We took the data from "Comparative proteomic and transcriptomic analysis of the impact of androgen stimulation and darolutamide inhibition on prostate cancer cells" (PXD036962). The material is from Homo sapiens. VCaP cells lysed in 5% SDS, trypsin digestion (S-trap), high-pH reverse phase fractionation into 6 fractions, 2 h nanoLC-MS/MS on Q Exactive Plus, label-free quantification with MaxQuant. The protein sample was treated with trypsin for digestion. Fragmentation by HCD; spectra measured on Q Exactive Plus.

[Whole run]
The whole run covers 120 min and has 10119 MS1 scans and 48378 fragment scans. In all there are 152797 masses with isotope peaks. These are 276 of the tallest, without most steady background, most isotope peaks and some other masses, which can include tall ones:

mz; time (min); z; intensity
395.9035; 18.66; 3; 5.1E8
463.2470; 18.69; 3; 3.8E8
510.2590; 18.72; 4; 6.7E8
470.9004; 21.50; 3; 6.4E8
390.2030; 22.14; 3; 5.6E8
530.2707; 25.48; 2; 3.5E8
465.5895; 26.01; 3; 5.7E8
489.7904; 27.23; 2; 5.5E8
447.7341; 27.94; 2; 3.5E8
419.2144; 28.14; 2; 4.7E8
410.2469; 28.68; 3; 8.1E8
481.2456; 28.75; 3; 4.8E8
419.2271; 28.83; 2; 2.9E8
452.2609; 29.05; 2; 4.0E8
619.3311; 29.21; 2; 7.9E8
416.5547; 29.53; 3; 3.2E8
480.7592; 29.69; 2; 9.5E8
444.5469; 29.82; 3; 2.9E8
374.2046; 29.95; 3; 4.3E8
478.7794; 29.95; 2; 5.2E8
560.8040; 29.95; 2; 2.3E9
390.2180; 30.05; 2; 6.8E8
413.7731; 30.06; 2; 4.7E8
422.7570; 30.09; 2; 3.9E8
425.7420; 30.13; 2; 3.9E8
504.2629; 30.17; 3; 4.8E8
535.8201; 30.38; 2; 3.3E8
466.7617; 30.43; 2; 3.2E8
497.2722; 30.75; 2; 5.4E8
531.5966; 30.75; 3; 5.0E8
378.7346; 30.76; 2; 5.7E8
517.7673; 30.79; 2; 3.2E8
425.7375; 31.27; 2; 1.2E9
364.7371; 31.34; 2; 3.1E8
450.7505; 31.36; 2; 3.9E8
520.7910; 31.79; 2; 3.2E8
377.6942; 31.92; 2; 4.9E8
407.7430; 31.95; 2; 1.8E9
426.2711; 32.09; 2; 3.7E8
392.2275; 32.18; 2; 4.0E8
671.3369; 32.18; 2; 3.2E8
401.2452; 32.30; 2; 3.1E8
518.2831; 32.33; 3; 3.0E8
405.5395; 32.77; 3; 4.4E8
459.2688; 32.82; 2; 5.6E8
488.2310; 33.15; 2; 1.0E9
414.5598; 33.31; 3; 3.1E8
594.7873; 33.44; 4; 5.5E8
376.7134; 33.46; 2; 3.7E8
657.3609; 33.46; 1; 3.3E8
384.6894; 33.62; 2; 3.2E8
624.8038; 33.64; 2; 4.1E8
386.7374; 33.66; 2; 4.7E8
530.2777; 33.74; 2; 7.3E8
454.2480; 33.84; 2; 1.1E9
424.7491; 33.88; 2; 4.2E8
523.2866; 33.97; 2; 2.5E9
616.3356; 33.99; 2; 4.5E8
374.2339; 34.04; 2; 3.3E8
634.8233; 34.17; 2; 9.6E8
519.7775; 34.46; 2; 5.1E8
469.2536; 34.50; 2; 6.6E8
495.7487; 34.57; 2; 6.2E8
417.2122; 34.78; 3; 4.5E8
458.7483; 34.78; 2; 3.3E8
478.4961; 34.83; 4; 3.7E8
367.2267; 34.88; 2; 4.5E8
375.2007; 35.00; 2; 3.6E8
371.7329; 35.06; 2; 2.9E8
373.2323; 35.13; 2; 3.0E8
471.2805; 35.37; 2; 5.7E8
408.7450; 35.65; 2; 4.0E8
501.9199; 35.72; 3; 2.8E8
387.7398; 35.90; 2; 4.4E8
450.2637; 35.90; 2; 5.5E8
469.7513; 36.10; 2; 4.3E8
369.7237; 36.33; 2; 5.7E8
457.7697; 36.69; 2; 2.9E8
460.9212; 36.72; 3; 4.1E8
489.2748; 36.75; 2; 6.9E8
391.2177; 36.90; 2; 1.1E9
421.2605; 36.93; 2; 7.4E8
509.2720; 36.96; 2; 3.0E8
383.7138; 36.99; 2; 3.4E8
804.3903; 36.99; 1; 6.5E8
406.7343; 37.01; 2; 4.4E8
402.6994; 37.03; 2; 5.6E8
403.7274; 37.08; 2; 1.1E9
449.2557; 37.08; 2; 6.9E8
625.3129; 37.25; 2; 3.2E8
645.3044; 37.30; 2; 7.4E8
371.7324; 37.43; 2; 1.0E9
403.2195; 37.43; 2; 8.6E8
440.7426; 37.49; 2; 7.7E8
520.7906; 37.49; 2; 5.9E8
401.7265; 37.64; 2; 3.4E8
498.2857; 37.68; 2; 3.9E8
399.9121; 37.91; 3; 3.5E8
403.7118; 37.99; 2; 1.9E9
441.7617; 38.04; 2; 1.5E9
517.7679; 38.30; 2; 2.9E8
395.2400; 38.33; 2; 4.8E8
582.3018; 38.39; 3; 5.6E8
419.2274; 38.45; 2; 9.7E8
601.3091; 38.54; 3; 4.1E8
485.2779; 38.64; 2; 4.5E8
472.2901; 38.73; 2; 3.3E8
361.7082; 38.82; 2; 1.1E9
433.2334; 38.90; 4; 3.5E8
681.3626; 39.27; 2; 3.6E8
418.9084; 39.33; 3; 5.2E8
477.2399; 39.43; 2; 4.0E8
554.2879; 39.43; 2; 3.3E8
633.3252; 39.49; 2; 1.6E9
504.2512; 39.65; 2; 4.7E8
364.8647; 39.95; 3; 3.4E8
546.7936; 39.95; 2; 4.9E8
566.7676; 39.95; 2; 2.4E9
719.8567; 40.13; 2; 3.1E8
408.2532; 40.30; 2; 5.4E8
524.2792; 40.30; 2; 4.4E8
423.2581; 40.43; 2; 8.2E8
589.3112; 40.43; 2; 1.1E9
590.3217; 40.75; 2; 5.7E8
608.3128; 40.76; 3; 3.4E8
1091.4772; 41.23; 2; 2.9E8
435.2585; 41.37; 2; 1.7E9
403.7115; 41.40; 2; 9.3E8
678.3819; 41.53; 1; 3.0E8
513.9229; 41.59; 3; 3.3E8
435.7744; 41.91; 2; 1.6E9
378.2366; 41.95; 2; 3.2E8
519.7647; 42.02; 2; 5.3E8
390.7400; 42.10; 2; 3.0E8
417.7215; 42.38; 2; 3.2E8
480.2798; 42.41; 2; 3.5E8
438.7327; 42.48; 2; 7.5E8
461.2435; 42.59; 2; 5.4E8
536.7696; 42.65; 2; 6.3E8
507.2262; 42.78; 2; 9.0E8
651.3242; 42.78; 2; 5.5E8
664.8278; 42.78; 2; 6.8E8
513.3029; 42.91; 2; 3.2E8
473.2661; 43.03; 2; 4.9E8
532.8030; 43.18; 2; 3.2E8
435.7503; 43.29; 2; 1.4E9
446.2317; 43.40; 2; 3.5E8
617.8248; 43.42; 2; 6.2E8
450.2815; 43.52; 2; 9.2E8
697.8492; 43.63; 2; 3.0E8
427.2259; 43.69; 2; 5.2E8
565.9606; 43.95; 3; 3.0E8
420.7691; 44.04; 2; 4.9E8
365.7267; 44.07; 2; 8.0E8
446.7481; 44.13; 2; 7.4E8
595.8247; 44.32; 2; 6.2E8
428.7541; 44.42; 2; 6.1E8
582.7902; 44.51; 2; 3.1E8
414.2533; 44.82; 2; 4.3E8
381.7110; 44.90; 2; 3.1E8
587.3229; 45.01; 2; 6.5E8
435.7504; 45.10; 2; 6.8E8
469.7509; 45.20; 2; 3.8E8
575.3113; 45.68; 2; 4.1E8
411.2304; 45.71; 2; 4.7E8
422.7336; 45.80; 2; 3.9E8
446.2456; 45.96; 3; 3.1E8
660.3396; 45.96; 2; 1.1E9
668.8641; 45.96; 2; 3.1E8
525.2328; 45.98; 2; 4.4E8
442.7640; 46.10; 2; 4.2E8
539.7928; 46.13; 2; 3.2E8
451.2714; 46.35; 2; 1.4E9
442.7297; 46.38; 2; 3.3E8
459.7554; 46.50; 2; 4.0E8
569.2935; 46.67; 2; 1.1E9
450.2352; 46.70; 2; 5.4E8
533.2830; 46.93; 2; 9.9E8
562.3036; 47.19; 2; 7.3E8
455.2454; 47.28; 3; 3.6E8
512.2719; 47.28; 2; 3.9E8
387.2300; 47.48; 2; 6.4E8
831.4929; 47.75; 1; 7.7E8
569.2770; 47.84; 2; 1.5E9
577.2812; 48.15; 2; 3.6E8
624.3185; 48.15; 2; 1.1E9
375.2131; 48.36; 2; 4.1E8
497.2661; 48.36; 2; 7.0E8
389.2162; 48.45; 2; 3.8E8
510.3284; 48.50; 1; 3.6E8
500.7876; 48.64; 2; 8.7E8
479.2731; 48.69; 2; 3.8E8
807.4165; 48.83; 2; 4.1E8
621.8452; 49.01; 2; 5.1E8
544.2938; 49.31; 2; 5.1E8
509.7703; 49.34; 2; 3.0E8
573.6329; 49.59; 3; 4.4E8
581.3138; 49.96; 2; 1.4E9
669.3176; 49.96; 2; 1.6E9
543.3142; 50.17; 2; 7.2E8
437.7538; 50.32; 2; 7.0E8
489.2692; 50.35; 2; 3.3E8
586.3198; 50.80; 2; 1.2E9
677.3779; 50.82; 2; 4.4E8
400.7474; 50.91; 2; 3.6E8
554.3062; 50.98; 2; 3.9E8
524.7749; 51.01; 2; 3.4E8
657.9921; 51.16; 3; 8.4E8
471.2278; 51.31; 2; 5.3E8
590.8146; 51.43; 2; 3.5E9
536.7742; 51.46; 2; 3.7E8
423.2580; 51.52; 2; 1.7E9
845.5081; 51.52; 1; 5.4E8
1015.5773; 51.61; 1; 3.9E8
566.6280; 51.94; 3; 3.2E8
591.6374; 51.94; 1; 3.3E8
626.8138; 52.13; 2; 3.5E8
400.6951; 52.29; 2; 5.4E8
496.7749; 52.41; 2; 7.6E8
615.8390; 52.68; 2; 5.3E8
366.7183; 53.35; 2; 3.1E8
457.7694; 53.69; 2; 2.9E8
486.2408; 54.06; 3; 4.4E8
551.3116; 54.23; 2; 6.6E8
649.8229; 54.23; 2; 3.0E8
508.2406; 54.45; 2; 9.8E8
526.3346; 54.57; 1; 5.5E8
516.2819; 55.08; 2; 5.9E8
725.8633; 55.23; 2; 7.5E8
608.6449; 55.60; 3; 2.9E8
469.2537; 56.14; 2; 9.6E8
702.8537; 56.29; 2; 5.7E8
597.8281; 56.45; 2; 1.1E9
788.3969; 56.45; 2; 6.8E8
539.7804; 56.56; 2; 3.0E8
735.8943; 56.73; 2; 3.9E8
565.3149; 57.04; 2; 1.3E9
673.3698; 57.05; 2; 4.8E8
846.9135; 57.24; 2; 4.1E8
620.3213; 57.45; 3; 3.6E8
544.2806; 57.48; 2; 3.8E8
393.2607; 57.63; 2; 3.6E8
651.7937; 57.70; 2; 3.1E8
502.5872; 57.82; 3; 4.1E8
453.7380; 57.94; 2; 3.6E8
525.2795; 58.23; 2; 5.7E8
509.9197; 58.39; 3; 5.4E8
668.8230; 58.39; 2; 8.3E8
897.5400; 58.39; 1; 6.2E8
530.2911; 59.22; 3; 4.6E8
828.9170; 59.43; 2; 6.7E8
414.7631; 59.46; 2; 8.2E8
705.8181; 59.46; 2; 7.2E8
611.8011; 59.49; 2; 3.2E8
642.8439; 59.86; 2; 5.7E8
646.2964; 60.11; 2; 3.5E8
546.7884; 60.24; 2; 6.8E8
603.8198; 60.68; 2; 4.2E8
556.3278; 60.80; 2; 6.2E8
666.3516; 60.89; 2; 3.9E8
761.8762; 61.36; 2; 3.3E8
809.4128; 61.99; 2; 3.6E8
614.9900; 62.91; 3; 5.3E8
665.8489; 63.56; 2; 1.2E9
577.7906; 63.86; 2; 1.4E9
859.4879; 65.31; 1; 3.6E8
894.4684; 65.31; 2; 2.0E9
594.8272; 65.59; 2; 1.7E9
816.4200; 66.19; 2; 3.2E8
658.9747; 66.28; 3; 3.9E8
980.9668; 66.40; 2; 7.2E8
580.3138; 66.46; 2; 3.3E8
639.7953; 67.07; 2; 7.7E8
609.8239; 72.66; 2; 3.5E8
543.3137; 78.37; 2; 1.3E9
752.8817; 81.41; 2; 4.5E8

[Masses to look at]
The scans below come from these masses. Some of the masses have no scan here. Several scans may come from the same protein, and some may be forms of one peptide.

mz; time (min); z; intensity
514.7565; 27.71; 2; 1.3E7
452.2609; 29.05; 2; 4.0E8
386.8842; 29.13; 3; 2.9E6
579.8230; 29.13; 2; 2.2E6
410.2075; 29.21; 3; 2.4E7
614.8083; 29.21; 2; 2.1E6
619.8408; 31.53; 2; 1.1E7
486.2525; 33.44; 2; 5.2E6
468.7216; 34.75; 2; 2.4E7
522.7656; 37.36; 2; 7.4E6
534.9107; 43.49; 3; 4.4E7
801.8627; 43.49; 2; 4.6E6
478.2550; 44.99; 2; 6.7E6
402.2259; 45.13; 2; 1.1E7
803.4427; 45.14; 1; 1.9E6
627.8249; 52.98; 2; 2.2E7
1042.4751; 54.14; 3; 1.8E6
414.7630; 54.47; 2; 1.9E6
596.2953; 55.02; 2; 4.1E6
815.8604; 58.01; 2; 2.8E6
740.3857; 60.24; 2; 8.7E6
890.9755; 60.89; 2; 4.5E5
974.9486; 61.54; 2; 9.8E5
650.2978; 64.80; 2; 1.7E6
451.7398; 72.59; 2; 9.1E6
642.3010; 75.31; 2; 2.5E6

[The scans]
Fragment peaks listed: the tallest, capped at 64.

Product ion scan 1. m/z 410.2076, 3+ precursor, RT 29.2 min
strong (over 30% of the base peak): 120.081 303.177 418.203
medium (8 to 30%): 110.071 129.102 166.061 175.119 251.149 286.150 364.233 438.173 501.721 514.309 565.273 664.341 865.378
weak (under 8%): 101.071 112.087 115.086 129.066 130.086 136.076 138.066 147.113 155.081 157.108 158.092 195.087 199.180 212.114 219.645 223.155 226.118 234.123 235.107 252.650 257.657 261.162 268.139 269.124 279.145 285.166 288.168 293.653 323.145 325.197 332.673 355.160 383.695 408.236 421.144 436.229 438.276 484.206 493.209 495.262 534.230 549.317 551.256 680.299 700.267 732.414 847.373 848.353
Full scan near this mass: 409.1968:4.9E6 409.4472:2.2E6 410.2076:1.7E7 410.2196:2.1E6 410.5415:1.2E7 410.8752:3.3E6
Labelled peaks:
* 101.071 = Imm-Q
* 110.071 = Imm-H
* 112.087 = Imm-R-NH3
* 120.081 = Imm-F
* 157.108 = y1-H2O
* 158.092 = y1-NH3
* 175.119 = y1
* 195.087 = int HG
* 199.180 = a2
* 223.155 = int IH-CO
* 251.149 = int IH
* 285.166 = y2-H2O
* 286.150 = y2-NH3
* 303.177 = y2
* 323.145 = int HGQ
* 332.673 = b6^2
* 364.233 = b3
* 418.203 = y3
* 436.229 = int IHGQ
* 438.173 = int HGQD
* 493.209 = y8-NH3^2
* 501.721 = y8^2
* 549.317 = b5
* 565.273 = y4
* 664.341 = b6
* 680.299 = y5
* 847.373 = y7-H2O
* 848.353 = y7-NH3
* 865.378 = y7
Best match: IIHGQDFDQR
Probability: 0.99
Close rivals: nothing close
Protein: Guanine nucleotide-binding protein subunit alpha-13 (GNA13, Q14344)

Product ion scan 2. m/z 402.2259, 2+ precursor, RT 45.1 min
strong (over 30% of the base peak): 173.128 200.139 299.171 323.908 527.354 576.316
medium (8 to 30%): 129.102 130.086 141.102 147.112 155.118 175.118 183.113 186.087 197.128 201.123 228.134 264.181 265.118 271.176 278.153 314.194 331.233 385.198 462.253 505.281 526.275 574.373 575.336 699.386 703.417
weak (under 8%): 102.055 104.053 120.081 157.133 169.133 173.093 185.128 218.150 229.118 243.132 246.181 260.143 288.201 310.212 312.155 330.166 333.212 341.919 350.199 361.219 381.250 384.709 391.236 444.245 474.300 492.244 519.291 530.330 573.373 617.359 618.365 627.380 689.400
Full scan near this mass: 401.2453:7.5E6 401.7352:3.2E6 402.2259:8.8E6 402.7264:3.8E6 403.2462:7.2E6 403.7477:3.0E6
Labelled peaks:
* 104.053 = Imm-M
* 129.102 = y1-H2O
* 130.086 = y1-NH3
* 147.112 = y1
* 200.139 = a2
* 228.134 = b2
* 260.143 = y2-H2O
* 271.176 = a3
* 278.153 = y2
* 299.171 = b3
* 391.236 = y3
* 505.281 = y4
* 576.316 = y5
* 689.400 = y6
Best match: NIANIMK
Probability: 0.99
Close rivals: nothing close
Protein: ERI1 exoribonuclease 3 (ERI3, O43414)

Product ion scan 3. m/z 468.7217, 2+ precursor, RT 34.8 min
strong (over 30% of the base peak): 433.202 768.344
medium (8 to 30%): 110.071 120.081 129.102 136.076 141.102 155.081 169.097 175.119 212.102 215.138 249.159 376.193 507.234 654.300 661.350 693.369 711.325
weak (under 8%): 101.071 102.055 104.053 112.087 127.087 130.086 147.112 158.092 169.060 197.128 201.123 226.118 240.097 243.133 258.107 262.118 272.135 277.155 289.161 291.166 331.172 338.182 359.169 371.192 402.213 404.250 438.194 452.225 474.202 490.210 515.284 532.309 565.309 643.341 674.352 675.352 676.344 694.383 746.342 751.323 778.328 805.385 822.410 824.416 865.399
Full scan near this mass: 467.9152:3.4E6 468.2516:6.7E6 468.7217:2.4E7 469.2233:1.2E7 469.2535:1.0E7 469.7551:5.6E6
Labelled peaks:
* 104.053 = Imm-M
* 112.087 = Imm-R-NH3
* 120.081 = Imm-F
* 127.087 = int PG-CO
* 141.102 = a2
* 155.081 = int PG
* 158.092 = y1-NH3
* 169.097 = b2
* 175.119 = y1
* 212.102 = int PGG
* 226.118 = b3
* 262.118 = int GGF
* 272.135 = y2-NH3
* 289.161 = y2
* 359.169 = y3-NH3
* 376.193 = y3
* 433.202 = y8^2
* 490.210 = y4-NH3
* 507.234 = y4
* 654.300 = y5
* 711.325 = y6
* 751.323 = y7-NH3
* 768.344 = y7
* 865.399 = y8
Best match: APGGFMSNR
Probability: 0.99
Close rivals: nothing close
Protein: N-terminal kinase-like protein (SCYL1, Q96KG9)
Probably co-isolated: LYEQLSGK (2+, m/z 469.25): y1 147.112, b2 277.155, y3 291.166, y4 404.250, y5 532.309, y6 661.350, y7 824.416

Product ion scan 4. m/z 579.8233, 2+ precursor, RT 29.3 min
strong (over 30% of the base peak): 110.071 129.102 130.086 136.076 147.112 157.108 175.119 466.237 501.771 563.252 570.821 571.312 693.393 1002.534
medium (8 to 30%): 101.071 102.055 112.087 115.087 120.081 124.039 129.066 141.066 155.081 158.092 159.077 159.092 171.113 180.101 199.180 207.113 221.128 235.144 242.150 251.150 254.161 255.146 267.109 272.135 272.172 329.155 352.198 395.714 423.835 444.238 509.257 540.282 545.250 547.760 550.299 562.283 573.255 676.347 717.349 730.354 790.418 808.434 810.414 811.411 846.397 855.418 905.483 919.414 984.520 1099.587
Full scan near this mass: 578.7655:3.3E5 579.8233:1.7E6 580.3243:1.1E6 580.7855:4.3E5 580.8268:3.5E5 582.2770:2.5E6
Labelled peaks:
* 112.087 = Imm-R-NH3
* 155.081 = int GP
* 157.108 = y1-H2O
* 158.092 = y1-NH3
* 171.113 = int LG
* 175.119 = y1
* 254.161 = b2
* 255.146 = y2-NH3
* 272.172 = y2
* 352.198 = y3-NH3
* 395.714 = b8^2
* 444.238 = b9^2
* 466.237 = b4
* 501.771 = y10^2
* 570.821 = prec-H2O^2
* 571.312 = prec-NH3^2
* 676.347 = b7-NH3
* 693.393 = y7
* 790.418 = b8
* 808.434 = y8
* 905.483 = y9
* 984.520 = b10
* 1002.534 = y10
Best match: RPPDLGGPPPR
Probability: 0.99
Close rivals: nothing close
Protein: Disco-interacting protein 2 homolog A (DIP2A, Q14689)

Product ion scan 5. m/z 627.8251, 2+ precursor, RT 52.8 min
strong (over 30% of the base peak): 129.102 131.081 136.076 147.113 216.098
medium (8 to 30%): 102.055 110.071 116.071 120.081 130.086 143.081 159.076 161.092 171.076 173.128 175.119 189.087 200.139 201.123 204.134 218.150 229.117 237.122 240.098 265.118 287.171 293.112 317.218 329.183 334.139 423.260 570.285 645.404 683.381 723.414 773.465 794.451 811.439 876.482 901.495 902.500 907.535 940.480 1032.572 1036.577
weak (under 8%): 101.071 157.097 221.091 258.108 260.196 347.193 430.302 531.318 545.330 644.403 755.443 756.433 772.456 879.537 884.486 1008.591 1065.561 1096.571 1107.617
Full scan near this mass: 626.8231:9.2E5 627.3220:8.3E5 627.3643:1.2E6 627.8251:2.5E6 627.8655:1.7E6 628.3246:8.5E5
Labelled peaks:
* 101.071 = Imm-Q
* 102.055 = Imm-E
* 129.102 = y1-H2O
* 130.086 = y1-NH3
* 131.081 = a2
* 136.076 = Imm-Y
* 147.113 = y1
* 159.076 = b2
* 216.098 = b3
* 260.196 = y2
* 423.260 = y3
* 683.381 = y5
* 811.439 = y6
* 876.482 = y7-CH4SO
* 940.480 = y7
* 1032.572 = y9-CH4SO
* 1096.571 = y9
Best match: SAGVEQLM[+15.9949]YIK
Probability: 0.99
Close rivals: nothing close
Protein: Protein FAM50A (FAM50A, Q14320)
Probably co-isolated: RQPILDAIEAK (2+, m/z 627.36): y2 218.150, y3 347.193, b6 723.414, b7 794.451, b8 907.535, b9 1036.577, b10 1107.617

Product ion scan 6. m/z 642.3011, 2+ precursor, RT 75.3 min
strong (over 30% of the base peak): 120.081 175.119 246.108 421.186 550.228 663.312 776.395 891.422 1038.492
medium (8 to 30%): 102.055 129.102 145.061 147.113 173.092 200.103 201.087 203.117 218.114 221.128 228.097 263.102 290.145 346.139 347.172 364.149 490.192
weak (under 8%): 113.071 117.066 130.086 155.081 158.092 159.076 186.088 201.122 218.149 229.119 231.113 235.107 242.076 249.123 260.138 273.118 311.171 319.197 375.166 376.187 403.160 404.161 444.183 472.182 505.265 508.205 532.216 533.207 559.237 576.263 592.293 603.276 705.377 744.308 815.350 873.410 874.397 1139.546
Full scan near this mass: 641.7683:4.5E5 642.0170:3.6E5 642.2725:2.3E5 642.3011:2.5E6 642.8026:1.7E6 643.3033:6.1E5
Labelled peaks:
* 102.055 = Imm-E
* 117.066 = a2
* 120.081 = Imm-F
* 145.061 = b2
* 158.092 = y1-NH3
* 159.076 = int GT
* 175.119 = y1
* 201.122 = int DL-CO
* 218.114 = a3
* 221.128 = int TF-CO
* 228.097 = b3-H2O
* 229.119 = int DL
* 231.113 = int TF-H2O
* 235.107 = int FD-CO
* 246.108 = b3
* 249.123 = int TF
* 263.102 = int FD
* 273.118 = y2-NH3
* 290.145 = y2
* 346.139 = int TFD-H2O
* 364.149 = int TFD
* 375.166 = b4-H2O
* 376.187 = int FDL
* 404.161 = y3-NH3
* 421.186 = y3
* 490.192 = b5-H2O
* 508.205 = b5
* 532.216 = y4-H2O
* 533.207 = y4-NH3
* 550.228 = y4
* 603.276 = b6-H2O
* 663.312 = y5
* 776.395 = y6
* 873.410 = y7-H2O
* 874.397 = y7-NH3
* 891.422 = y7
* 1038.492 = y8
* 1139.546 = y9
Best match: SGTFDLLEMDR
Probability: 0.99
Close rivals: nothing close
Protein: 4'-phosphopantetheine phosphatase (PANK4, Q9NVE7)

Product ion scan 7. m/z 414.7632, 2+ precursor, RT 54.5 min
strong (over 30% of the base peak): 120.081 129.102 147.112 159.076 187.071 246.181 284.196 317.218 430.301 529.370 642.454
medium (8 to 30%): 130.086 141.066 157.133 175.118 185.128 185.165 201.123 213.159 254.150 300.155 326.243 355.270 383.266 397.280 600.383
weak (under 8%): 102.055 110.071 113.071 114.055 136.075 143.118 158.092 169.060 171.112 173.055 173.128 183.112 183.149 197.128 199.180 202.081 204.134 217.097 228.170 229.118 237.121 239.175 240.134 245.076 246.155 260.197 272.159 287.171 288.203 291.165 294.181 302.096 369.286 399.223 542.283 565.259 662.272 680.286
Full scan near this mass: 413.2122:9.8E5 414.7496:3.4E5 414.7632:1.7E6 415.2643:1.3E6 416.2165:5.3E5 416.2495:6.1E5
Labelled peaks:
* 129.102 = y1-H2O
* 130.086 = y1-NH3
* 143.118 = int AV-CO
* 147.112 = y1
* 157.133 = int AI-CO
* 159.076 = a2
* 169.060 = b2-H2O
* 171.112 = int AV
* 185.128 = int AI
* 185.165 = int IV-CO
* 187.071 = b2
* 213.159 = int IV
* 228.170 = y2-H2O
* 246.181 = y2
* 272.159 = a3
* 284.196 = int AIV
* 300.155 = b3
* 317.218 = y3
* 326.243 = int IVL
* 383.266 = int VLAV
* 397.280 = int AIVL
* 399.223 = b4
* 430.301 = y4
* 529.370 = y5
* 642.454 = y6
Best match: DAIVLAVK
Probability: 0.99
Close rivals: nothing close
Protein: von Willebrand factor A domain-containing protein 5B2 (VWA5B2, Q8N398)

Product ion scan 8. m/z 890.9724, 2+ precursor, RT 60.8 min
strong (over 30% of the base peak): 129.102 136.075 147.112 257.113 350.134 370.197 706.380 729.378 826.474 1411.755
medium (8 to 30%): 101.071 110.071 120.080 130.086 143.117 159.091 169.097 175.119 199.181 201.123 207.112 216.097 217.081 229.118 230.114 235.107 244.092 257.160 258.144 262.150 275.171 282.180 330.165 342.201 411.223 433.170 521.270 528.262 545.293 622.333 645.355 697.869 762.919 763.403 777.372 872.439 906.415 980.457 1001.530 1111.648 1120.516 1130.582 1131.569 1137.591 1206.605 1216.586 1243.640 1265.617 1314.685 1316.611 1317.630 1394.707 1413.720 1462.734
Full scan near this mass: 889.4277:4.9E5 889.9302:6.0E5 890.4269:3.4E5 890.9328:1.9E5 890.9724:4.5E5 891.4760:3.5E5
Labelled peaks:
* 101.071 = Imm-Q
* 129.102 = y1-H2O
* 130.086 = y1-NH3
* 147.112 = y1
* 169.097 = int PA
* 216.097 = int EN-CO
* 229.118 = a2
* 244.092 = int EN
* 257.113 = b2
* 257.160 = y2-H2O
* 258.144 = y2-NH3
* 275.171 = y2
* 282.180 = int LPA
* 342.201 = a3
* 370.197 = b3
* 411.223 = int PALE
* 622.333 = y10^2
* 645.355 = y5
* 697.869 = y12-NH3^2
* 706.380 = y12^2
* 762.919 = y13^2
* 1001.530 = y8
* 1130.582 = y9
* 1243.640 = y10
* 1265.617 = b11
* 1314.685 = y11
* 1394.707 = y12-NH3
* 1411.755 = y12
Best match: [+27.9949]-EVLPALENNKEQIQK
Probability: 0.90
Close rivals: nothing close
Protein: Prefoldin subunit 2 (PFDN2, Q9UHV9)

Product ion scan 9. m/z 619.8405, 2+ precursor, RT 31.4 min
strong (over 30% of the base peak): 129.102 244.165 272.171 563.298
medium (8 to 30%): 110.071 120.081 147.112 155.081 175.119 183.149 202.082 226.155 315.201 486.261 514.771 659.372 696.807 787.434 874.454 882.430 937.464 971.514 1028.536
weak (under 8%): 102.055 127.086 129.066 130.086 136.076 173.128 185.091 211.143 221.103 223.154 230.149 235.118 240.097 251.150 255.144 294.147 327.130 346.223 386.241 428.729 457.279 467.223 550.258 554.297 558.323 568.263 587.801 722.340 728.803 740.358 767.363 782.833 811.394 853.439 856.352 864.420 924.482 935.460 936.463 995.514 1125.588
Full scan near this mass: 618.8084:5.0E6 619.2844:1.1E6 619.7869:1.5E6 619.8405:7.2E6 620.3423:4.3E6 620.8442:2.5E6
Labelled peaks:
* 127.086 = int PG-CO
* 129.102 = y1-H2O
* 130.086 = y1-NH3
* 147.112 = y1
* 155.081 = int PG
* 183.149 = a2
* 185.091 = int PS
* 211.143 = b2
* 226.155 = y2-H2O
* 244.165 = y2
* 315.201 = y3
* 386.241 = y4
* 428.729 = y9-H2O^2
* 457.279 = y5
* 467.223 = int PGPSQ
* 486.261 = y10^2
* 514.771 = y11^2
* 554.297 = y12-H2O^2
* 558.323 = y6
* 563.298 = y12^2
* 659.372 = y7
* 787.434 = y8
* 853.439 = b9
* 874.454 = y9
* 924.482 = b10
* 971.514 = y10
* 995.514 = b11
* 1028.536 = y11
* 1125.588 = y12
Best match: IPGPSQTTAAAPK
Probability: 0.99
Close rivals: nothing close
Protein: Disco-interacting protein 2 homolog A (DIP2A, Q14689)

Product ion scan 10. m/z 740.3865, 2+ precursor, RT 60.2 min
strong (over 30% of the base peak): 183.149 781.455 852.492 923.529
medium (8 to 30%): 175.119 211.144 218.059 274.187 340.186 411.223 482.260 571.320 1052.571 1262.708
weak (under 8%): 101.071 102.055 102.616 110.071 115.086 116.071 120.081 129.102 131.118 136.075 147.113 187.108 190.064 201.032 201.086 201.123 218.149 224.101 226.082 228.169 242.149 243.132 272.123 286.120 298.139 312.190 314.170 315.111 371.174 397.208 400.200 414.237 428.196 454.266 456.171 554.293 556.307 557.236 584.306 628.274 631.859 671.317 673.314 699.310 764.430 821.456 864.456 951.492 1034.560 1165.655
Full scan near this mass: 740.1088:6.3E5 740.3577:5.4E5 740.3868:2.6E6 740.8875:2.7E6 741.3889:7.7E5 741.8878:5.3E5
Labelled peaks:
* 102.055 = Imm-E
* 175.119 = y1
* 183.149 = int PL-CO
* 190.064 = a2
* 201.086 = int EA
* 211.144 = int PL
* 218.059 = b2
* 243.132 = int LE
* 272.123 = int EAA
* 274.187 = y2
* 298.139 = int PAE
* 314.170 = int LEA
* 315.111 = b3
* 340.186 = int PLE
* 371.174 = int C[+57.0215]PL
* 397.208 = int PAEV
* 400.200 = a4
* 411.223 = int PLEA
* 428.196 = b4
* 482.260 = int PLEAA
* 554.293 = y5-NH3
* 557.236 = b5
* 571.320 = y5
* 628.274 = b6
* 631.859 = y12^2
* 671.317 = a7
* 699.310 = b7
* 764.430 = y7-NH3
* 781.455 = y7
* 852.492 = y8
* 923.529 = y9
* 1034.560 = y10-H2O
* 1052.571 = y10
* 1165.655 = y11
* 1262.708 = y12
Best match: GC[+57.0215]PLEAAPLPAEVR
Probability: 0.99
Close rivals: nothing close
Protein: Disco-interacting protein 2 homolog A (DIP2A, Q14689)

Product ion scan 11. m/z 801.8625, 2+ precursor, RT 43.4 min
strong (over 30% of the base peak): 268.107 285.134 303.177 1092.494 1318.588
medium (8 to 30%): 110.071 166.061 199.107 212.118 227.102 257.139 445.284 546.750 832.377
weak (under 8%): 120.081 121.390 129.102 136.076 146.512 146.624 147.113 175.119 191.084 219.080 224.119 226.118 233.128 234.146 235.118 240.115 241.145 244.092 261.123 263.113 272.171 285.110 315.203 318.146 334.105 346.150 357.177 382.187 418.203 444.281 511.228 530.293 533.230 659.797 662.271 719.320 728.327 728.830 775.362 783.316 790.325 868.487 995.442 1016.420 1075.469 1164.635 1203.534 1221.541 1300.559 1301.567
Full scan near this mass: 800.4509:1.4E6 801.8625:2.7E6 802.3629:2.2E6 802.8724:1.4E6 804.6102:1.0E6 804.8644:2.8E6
Labelled peaks:
* 110.071 = Imm-H
* 120.081 = Imm-F
* 136.076 = Imm-Y
* 175.119 = y1
* 199.107 = int PE-CO
* 227.102 = int PE
* 233.128 = int PY-CO
* 235.118 = int HP
* 244.092 = int DQ
* 257.139 = a2
* 261.123 = int PY
* 285.134 = b2
* 303.177 = y2
* 318.146 = int PYG
* 382.187 = b3
* 418.203 = y3
* 511.228 = b4
* 533.230 = y4
* 546.750 = y9^2
* 659.797 = y11^2
* 662.271 = y5
* 719.320 = y12-H2O^2
* 728.327 = y12^2
* 728.830 = y12^2 M+1
* 775.362 = y6
* 832.377 = y7
* 995.442 = y8
* 1075.469 = y9-NH3
* 1092.494 = y9
* 1203.534 = y10-H2O
* 1221.541 = y10
* 1301.567 = y11-NH3
* 1318.588 = y11
Best match: FHPEPYGLEDDQR
Probability: 0.99
Close rivals: nothing close
Protein: Catenin delta-1 (CTNND1, O60716)

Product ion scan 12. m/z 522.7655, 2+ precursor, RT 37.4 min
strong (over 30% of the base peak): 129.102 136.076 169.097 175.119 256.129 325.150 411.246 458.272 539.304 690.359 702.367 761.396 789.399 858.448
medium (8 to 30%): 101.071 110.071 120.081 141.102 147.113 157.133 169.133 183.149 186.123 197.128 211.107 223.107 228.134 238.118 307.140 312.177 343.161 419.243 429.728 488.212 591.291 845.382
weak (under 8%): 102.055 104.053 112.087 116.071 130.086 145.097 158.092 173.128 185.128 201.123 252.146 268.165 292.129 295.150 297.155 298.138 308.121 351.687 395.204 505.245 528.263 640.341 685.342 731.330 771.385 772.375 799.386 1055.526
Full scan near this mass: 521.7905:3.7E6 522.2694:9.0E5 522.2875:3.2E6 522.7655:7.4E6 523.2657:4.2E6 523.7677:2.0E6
Labelled peaks:
* 101.071 = Imm-Q
* 110.071 = Imm-H
* 112.087 = Imm-R-NH3
* 136.076 = Imm-Y
* 158.092 = y1-NH3
* 173.128 = int LS-CO
* 175.119 = y1
* 201.123 = int LS
* 228.134 = a2
* 238.118 = b2-H2O
* 256.129 = b2
* 292.129 = int YQ
* 295.150 = y2-NH3
* 312.177 = y2
* 325.150 = b3-H2O
* 343.161 = b3
* 351.687 = y5^2
* 395.204 = y6^2
* 411.246 = y3
* 488.212 = b4-H2O
* 539.304 = y4
* 685.342 = y5-NH3
* 702.367 = y5
* 771.385 = y6-H2O
* 772.375 = y6-NH3
* 789.399 = y6
Best match: [+27.9949]-NLSYQVHR
Probability: 0.90
Close rivals: nothing close
Protein: Catenin delta-1 (CTNND1, O60716)

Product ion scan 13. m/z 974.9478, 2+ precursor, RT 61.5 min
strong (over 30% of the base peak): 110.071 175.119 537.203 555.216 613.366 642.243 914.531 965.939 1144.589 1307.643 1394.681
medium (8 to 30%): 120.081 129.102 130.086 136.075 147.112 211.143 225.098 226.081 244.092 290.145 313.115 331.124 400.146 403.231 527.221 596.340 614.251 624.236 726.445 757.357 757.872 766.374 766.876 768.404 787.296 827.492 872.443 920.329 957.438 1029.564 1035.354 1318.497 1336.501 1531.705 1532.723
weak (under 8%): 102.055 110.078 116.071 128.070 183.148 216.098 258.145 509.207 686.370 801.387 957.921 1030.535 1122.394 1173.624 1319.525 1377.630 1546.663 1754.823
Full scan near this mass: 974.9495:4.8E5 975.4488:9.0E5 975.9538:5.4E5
Labelled peaks:
* 110.071 = Imm-H
* 136.075 = Imm-Y
* 175.119 = y1
* 183.148 = int LP-CO
* 211.143 = int LP
* 216.098 = a2
* 225.098 = int SH
* 226.081 = b2-H2O
* 244.092 = b2
* 290.145 = y2
* 313.115 = b3-H2O
* 331.124 = b3
* 400.146 = b4-H2O
* 403.231 = y3
* 527.221 = a5
* 537.203 = b5-H2O
* 555.216 = b5
* 596.340 = y5-NH3
* 613.366 = y5
* 614.251 = a6
* 624.236 = b6-H2O
* 642.243 = b6
* 726.445 = y6
* 757.357 = y13-H2O^2
* 757.872 = y13-NH3^2
* 766.374 = y13^2
* 766.876 = y13^2 M+1
* 787.296 = b7-H2O
* 801.387 = y14-NH3^2
* 827.492 = y7
* 914.531 = y8
* 920.329 = b8
* 965.939 = prec-H2O^2
* 1029.564 = y9
* 1035.354 = b9
* 1122.394 = b10
* 1144.589 = y10
* 1307.643 = y11
* 1318.497 = b12-H2O
* 1377.630 = y12-NH3
* 1394.681 = y12
* 1546.663 = b14
Best match: [+27.9949]-SQSSHSYDDSTLPLIDR
Probability: 0.90
Close rivals: nothing close
Protein: Catenin delta-1 (CTNND1, O60716)

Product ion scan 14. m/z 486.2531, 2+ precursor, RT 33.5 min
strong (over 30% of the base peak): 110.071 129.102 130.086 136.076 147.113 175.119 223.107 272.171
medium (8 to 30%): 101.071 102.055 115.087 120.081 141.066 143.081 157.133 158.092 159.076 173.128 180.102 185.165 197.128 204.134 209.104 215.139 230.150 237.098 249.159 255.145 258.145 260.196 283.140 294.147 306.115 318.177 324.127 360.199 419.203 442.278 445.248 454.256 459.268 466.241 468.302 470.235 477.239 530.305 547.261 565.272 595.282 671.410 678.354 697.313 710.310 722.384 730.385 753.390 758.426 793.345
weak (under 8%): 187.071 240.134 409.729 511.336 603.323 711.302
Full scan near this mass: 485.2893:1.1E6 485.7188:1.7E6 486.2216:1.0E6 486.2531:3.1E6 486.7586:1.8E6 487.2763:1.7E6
Labelled peaks:
* 101.071 = Imm-Q
* 110.071 = Imm-H
* 129.102 = y1-H2O
* 130.086 = y1-NH3
* 147.113 = y1
* 209.104 = a2
* 230.150 = y2-CH4SO
* 237.098 = b2
* 283.140 = b5^2
* 294.147 = y2
* 306.115 = b3-H2O
* 324.127 = b3
* 419.203 = b4-H2O
* 466.241 = int HSIQ
* 547.261 = b5-H2O
* 565.272 = b5
* 671.410 = y6-CH4SO
* 678.354 = b6
Best match: [+27.9949]-AHSIQIM[+15.9949]K
Probability: 0.80
Close rivals: nothing close
Protein: Large ribosomal subunit protein eL20 (RPL18A, Q02543), if the peptide is right

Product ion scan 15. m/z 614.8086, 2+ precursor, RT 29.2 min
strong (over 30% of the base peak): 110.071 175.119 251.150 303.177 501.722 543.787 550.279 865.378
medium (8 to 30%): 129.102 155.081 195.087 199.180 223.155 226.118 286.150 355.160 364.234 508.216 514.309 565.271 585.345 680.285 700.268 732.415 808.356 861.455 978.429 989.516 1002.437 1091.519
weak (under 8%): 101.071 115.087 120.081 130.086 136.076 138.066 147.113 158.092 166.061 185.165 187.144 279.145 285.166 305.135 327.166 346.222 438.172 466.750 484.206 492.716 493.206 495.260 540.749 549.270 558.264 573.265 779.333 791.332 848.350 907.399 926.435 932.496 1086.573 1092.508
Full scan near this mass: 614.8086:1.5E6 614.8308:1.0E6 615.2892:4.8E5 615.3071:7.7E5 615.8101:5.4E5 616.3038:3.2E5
Same neutral mass as scan 1, at another charge and at about the same time. Recurring here: that scan's b3, y1, y2, y4, y7 and y8^2.
Labelled peaks:
* 101.071 = Imm-Q
* 110.071 = Imm-H
* 120.081 = Imm-F
* 158.092 = y1-NH3
* 175.119 = y1
* 195.087 = int HG
* 199.180 = a2
* 223.155 = int IH-CO
* 251.150 = int IH
* 285.166 = y2-H2O
* 286.150 = y2-NH3
* 303.177 = y2
* 346.222 = b3-H2O
* 364.234 = b3
* 438.172 = int HGQD
* 492.716 = y8-H2O^2
* 493.206 = y8-NH3^2
* 501.722 = y8^2
* 558.264 = y9^2
* 565.271 = y4
* 791.332 = y6-NH3
* 808.356 = y6
* 848.350 = y7-NH3
* 865.378 = y7
* 926.435 = b8
* 1002.437 = y8
Best match: IIHGQDFDQR
Probability: 0.99
Close rivals: nothing close
Protein: Guanine nucleotide-binding protein subunit alpha-13 (GNA13, Q14344)
Probably co-isolated: AAPGAEFAPNKR (2+, m/z 614.83): y4 514.309, y5 585.345, y6 732.415, y7 861.455, y8 932.496, y9 989.516, y10 1086.573

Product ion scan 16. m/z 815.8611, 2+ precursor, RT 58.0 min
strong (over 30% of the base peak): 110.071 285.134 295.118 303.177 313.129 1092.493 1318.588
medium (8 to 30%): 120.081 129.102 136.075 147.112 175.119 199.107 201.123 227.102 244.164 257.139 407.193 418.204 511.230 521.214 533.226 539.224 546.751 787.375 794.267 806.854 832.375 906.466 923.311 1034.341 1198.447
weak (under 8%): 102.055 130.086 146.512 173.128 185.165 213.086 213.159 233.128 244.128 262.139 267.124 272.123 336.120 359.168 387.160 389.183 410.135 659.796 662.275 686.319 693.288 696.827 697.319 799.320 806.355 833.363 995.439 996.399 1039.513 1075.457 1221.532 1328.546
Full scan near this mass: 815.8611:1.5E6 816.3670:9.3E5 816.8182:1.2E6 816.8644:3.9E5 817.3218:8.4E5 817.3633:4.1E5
Relative to scan 11, the neutral mass is about 28.00 Da heavier. The peaks in common include scan 11's y5, y7, y8, y9, y9^2, y10, y11 and y11^2. Shifted by that mass: that scan's b2 to 313.129, b4 to 539.224.
Labelled peaks:
* 102.055 = Imm-E
* 110.071 = Imm-H
* 120.081 = Imm-F
* 136.075 = Imm-Y
* 175.119 = y1
* 199.107 = int PE-CO
* 227.102 = int PE
* 285.134 = a2
* 295.118 = b2-H2O
* 303.177 = y2
* 313.129 = b2
* 418.204 = y3
* 511.230 = a4
* 521.214 = b4-H2O
* 533.226 = y4
* 539.224 = b4
* 546.751 = y9^2
* 659.796 = y11^2
* 662.275 = y5
* 806.854 = prec-H2O^2
* 832.375 = y7
* 995.439 = y8
* 1075.457 = y9-NH3
* 1092.493 = y9
* 1221.532 = y10
* 1318.588 = y11
* 1328.546 = b11
Best match: [+27.9949]-FHPEPYGLEDDQR
Probability: 0.75
Close rivals: nothing close
Protein: Catenin delta-1 (CTNND1, O60716), if the peptide is right

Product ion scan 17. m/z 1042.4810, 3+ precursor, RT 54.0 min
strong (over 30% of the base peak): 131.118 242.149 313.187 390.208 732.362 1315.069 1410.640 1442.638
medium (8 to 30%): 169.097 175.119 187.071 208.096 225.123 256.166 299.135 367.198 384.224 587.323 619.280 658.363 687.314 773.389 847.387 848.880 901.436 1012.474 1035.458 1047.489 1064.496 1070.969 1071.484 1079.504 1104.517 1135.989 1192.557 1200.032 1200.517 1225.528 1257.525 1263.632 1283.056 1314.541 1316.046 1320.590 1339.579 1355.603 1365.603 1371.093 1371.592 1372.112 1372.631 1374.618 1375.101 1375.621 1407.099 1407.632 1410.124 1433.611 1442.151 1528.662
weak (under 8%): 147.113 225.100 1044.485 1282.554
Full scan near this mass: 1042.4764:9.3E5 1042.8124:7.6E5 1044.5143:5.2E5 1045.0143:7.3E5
Labelled peaks: none made
Best match: no confident match

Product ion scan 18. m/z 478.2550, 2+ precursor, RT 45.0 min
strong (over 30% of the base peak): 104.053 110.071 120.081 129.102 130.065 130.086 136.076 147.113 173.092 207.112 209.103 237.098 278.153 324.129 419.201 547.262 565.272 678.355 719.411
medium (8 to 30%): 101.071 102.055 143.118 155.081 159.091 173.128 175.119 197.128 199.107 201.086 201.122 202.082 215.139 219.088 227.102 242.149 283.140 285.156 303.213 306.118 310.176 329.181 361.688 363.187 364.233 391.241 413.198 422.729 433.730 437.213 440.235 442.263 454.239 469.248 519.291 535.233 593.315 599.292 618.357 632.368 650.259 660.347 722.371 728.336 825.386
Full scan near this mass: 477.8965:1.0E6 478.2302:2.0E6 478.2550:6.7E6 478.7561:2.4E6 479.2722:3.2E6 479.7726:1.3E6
Labelled peaks:
* 101.071 = Imm-Q
* 104.053 = Imm-M
* 110.071 = Imm-H
* 129.102 = y1-H2O
* 130.086 = y1-NH3
* 147.113 = y1
* 173.128 = int SI-CO
* 201.122 = int SI
* 209.103 = a2
* 219.088 = b2-H2O
* 237.098 = b2
* 242.149 = int IQ
* 278.153 = y2
* 283.140 = b5^2
* 306.118 = b3-H2O
* 324.129 = b3
* 329.181 = int SIQ
* 391.241 = y3
* 419.201 = b4-H2O
* 437.213 = b4
* 442.263 = int SIQI
* 469.248 = prec-H2O^2
* 519.291 = y4
* 547.262 = b5-H2O
* 565.272 = b5
* 660.347 = b6-H2O
* 678.355 = b6
* 719.411 = y6
Best match: [+27.9949]-AHSIQIMK
Probability: 0.90
Close rivals: nothing close
Protein: Large ribosomal subunit protein eL20 (RPL18A, Q02543)

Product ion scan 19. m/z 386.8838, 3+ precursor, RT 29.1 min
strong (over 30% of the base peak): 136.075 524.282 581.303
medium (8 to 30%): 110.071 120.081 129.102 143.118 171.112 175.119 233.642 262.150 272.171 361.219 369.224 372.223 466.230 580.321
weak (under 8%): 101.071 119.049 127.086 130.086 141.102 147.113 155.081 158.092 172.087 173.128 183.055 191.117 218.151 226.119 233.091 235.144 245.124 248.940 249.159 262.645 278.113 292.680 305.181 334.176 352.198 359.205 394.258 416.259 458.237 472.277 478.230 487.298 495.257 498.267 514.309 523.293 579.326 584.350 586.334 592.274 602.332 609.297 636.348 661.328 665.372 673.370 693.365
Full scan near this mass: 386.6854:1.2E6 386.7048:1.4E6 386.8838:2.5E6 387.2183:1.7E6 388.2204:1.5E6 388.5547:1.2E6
Labelled peaks:
* 158.092 = y1-NH3
* 175.119 = y1
* 233.642 = y4^2
* 262.150 = y5^2
* 272.171 = y2
* 352.198 = y3-NH3
* 369.224 = y3
* 523.293 = y5
* 579.326 = b5
* 580.321 = y6
* 636.348 = b6
* 665.372 = a7
* 693.365 = b7
Best match: RPPDLGGPPPR
Probability: 0.99
Close rivals: nothing close
Protein: Disco-interacting protein 2 homolog A (DIP2A, Q14689)

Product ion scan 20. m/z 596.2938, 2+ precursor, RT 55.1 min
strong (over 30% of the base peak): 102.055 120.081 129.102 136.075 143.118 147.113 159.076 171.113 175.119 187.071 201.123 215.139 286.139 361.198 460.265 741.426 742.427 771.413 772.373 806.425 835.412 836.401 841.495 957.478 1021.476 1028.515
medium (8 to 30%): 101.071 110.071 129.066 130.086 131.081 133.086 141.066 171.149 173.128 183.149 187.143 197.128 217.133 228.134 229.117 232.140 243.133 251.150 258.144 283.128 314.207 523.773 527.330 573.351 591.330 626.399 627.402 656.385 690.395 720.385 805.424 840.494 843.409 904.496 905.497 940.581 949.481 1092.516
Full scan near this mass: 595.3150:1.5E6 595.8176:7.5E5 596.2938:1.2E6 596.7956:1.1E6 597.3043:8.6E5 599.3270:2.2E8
Labelled peaks:
* 102.055 = Imm-E
* 143.118 = a2
* 171.113 = b2
* 175.119 = y1
* 228.134 = b3
* 361.198 = y2
* 460.265 = y3
* 573.351 = y4
* 656.385 = y5-CH4SO
* 720.385 = y5
* 771.413 = y6-CH4SO
* 835.412 = y6
* 957.478 = y8-CH4SO
* 1021.476 = y8
* 1028.515 = y9-CH4SO
* 1092.516 = y9
Best match: VAGEDM[+15.9949]LVWR
Probability: 0.99
Close rivals: nothing close
Protein: LEM domain-containing protein 2 (LEMD2, Q8NC56)

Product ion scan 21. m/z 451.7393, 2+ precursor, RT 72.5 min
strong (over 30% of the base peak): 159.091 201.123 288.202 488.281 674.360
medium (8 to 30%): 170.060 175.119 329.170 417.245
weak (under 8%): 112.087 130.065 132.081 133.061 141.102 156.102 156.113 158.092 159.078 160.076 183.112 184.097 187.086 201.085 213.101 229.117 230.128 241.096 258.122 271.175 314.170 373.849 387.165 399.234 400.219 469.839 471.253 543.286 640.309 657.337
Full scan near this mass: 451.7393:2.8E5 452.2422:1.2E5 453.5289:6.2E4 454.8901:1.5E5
Labelled peaks:
* 112.087 = Imm-R-NH3
* 158.092 = y1-NH3
* 159.091 = Imm-W
* 175.119 = y1
* 201.085 = int AE
* 201.123 = a2
* 229.117 = b2
* 230.128 = int WA-CO
* 258.122 = int WA
* 271.175 = y2-NH3
* 288.202 = y2
* 314.170 = int AEL
* 329.170 = y5-NH3^2
* 387.165 = int WAE
* 399.234 = y3-H2O
* 400.219 = y3-NH3
* 417.245 = y3
* 471.253 = y4-NH3
* 488.281 = y4
* 657.337 = y5-NH3
* 674.360 = y5
Best match: DIWAELR
Probability: 0.99
Close rivals: nothing close
Protein: Carnitine O-palmitoyltransferase 2, mitochondrial (CPT2, P23786)

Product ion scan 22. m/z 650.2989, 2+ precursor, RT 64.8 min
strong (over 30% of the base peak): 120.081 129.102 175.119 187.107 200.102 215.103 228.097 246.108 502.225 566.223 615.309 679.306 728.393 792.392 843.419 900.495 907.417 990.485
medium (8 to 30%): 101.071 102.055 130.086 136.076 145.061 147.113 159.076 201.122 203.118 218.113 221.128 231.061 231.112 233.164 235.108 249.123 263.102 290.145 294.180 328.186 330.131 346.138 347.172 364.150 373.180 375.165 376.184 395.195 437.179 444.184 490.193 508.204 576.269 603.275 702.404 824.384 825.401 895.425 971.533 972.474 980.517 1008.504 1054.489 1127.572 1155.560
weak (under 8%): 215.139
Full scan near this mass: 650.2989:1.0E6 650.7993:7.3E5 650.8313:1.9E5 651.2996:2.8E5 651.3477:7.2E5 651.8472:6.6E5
Compared with scan 6, this peptide measures about 16.00 Da heavier. The peaks in common include that scan's b2, b3, b5, y1 and y2. Shifted by that mass: scan 6's y3 to 437.179, y4 to 566.223, y5 to 679.306, y6 to 792.392, y7 to 907.417.
Labelled peaks:
* 102.055 = Imm-E
* 120.081 = Imm-F
* 145.061 = b2
* 175.119 = y1
* 218.113 = a3
* 228.097 = b3-H2O
* 246.108 = b3
* 290.145 = y2
* 346.138 = int TFD-H2O
* 364.150 = int TFD
* 373.180 = y3-CH4SO
* 375.165 = b4-H2O
* 376.184 = int FDL
* 437.179 = y3
* 490.193 = b5-H2O
* 502.225 = y4-CH4SO
* 508.204 = b5
* 566.223 = y4
* 603.275 = b6-H2O
* 615.309 = y5-CH4SO
* 679.306 = y5
* 728.393 = y6-CH4SO
* 792.392 = y6
* 843.419 = y7-CH4SO
* 907.417 = y7
* 990.485 = y8-CH4SO
* 1054.489 = y8
Best match: SGTFDLLEM[+15.9949]DR
Probability: 0.99
Close rivals: nothing close
Protein: 4'-phosphopantetheine phosphatase (PANK4, Q9NVE7)

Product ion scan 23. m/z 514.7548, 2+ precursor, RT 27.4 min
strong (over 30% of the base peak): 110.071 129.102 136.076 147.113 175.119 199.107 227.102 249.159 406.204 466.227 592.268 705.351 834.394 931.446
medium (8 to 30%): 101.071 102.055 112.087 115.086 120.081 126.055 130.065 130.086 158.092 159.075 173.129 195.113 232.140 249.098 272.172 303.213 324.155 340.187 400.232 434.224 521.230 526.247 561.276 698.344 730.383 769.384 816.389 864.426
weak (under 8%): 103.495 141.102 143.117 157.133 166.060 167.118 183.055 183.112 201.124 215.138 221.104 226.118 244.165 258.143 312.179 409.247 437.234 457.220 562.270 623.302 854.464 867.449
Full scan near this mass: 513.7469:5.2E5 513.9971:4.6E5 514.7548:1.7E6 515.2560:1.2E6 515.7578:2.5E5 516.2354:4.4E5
Labelled peaks:
* 102.055 = Imm-E
* 112.087 = Imm-R-NH3
* 158.092 = y1-NH3
* 167.118 = a2
* 175.119 = y1
* 195.113 = b2
* 199.107 = int PE-CO
* 227.102 = int PE
* 232.140 = y2
* 324.155 = b3
* 340.187 = int PEL
* 406.204 = y4
* 457.220 = y9-H2O^2
* 466.227 = y9^2
* 521.230 = y5
* 526.247 = int PELAD
* 592.268 = y6
* 623.302 = b6
* 705.351 = y7
* 816.389 = y8-H2O
* 834.394 = y8
* 931.446 = y9
Best match: PPELADSSGR
Probability: 0.99
Close rivals: nothing close
Protein: N-terminal kinase-like protein (SCYL1, Q96KG9)

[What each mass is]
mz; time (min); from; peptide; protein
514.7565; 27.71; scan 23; PPELADSSGR; SCYL1
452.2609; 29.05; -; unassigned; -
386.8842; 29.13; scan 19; RPPDLGGPPPR; DIP2A
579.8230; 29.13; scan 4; RPPDLGGPPPR; DIP2A
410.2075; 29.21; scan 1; IIHGQDFDQR; GNA13
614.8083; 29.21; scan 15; IIHGQDFDQR; GNA13
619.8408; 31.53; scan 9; IPGPSQTTAAAPK; DIP2A
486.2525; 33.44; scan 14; [+27.9949]-AHSIQIM[+15.9949]K (uncertain); RPL18A, if the peptide is right
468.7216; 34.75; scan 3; APGGFMSNR; SCYL1
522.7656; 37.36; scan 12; [+27.9949]-NLSYQVHR; CTNND1
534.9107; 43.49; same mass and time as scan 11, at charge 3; FHPEPYGLEDDQR; CTNND1
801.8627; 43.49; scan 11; FHPEPYGLEDDQR; CTNND1
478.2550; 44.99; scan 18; [+27.9949]-AHSIQIMK; RPL18A
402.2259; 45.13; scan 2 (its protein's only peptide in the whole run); NIANIMK; ERI3 (rests on one peptide)
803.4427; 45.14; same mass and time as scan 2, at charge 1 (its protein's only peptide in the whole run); NIANIMK; ERI3 (rests on one peptide)
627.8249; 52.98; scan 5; SAGVEQLM[+15.9949]YIK; FAM50A
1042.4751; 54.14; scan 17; unassigned; -
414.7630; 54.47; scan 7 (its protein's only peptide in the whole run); DAIVLAVK; VWA5B2 (rests on one peptide)
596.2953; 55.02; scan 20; VAGEDM[+15.9949]LVWR; LEMD2
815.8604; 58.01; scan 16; [+27.9949]-FHPEPYGLEDDQR (uncertain); CTNND1, if the peptide is right
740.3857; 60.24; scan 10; GC[+57.0215]PLEAAPLPAEVR; DIP2A
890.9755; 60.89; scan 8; [+27.9949]-EVLPALENNKEQIQK; PFDN2
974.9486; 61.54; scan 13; [+27.9949]-SQSSHSYDDSTLPLIDR; CTNND1
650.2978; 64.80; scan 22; SGTFDLLEM[+15.9949]DR; PANK4
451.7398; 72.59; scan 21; DIWAELR; CPT2
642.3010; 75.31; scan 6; SGTFDLLEMDR; PANK4

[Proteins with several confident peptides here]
- Scans 3 and 23: 2 peptides of N-terminal kinase-like protein (SCYL1, Q96KG9). These scans cover residues 186-195 and 263-271 of its 808 residues.
- Scans 4, 9, 10 and 19: 3 peptides of Disco-interacting protein 2 homolog A (DIP2A, Q14689). These scans cover residues 5-18, 66-78 and 679-689 of its 1571 residues.
- Scans 11, 12 and 13: 3 peptides of Catenin delta-1 (CTNND1, O60716). These scans cover residues 275-287, 585-592 and 859-875 of its 968 residues. Scan 16 may belong here too.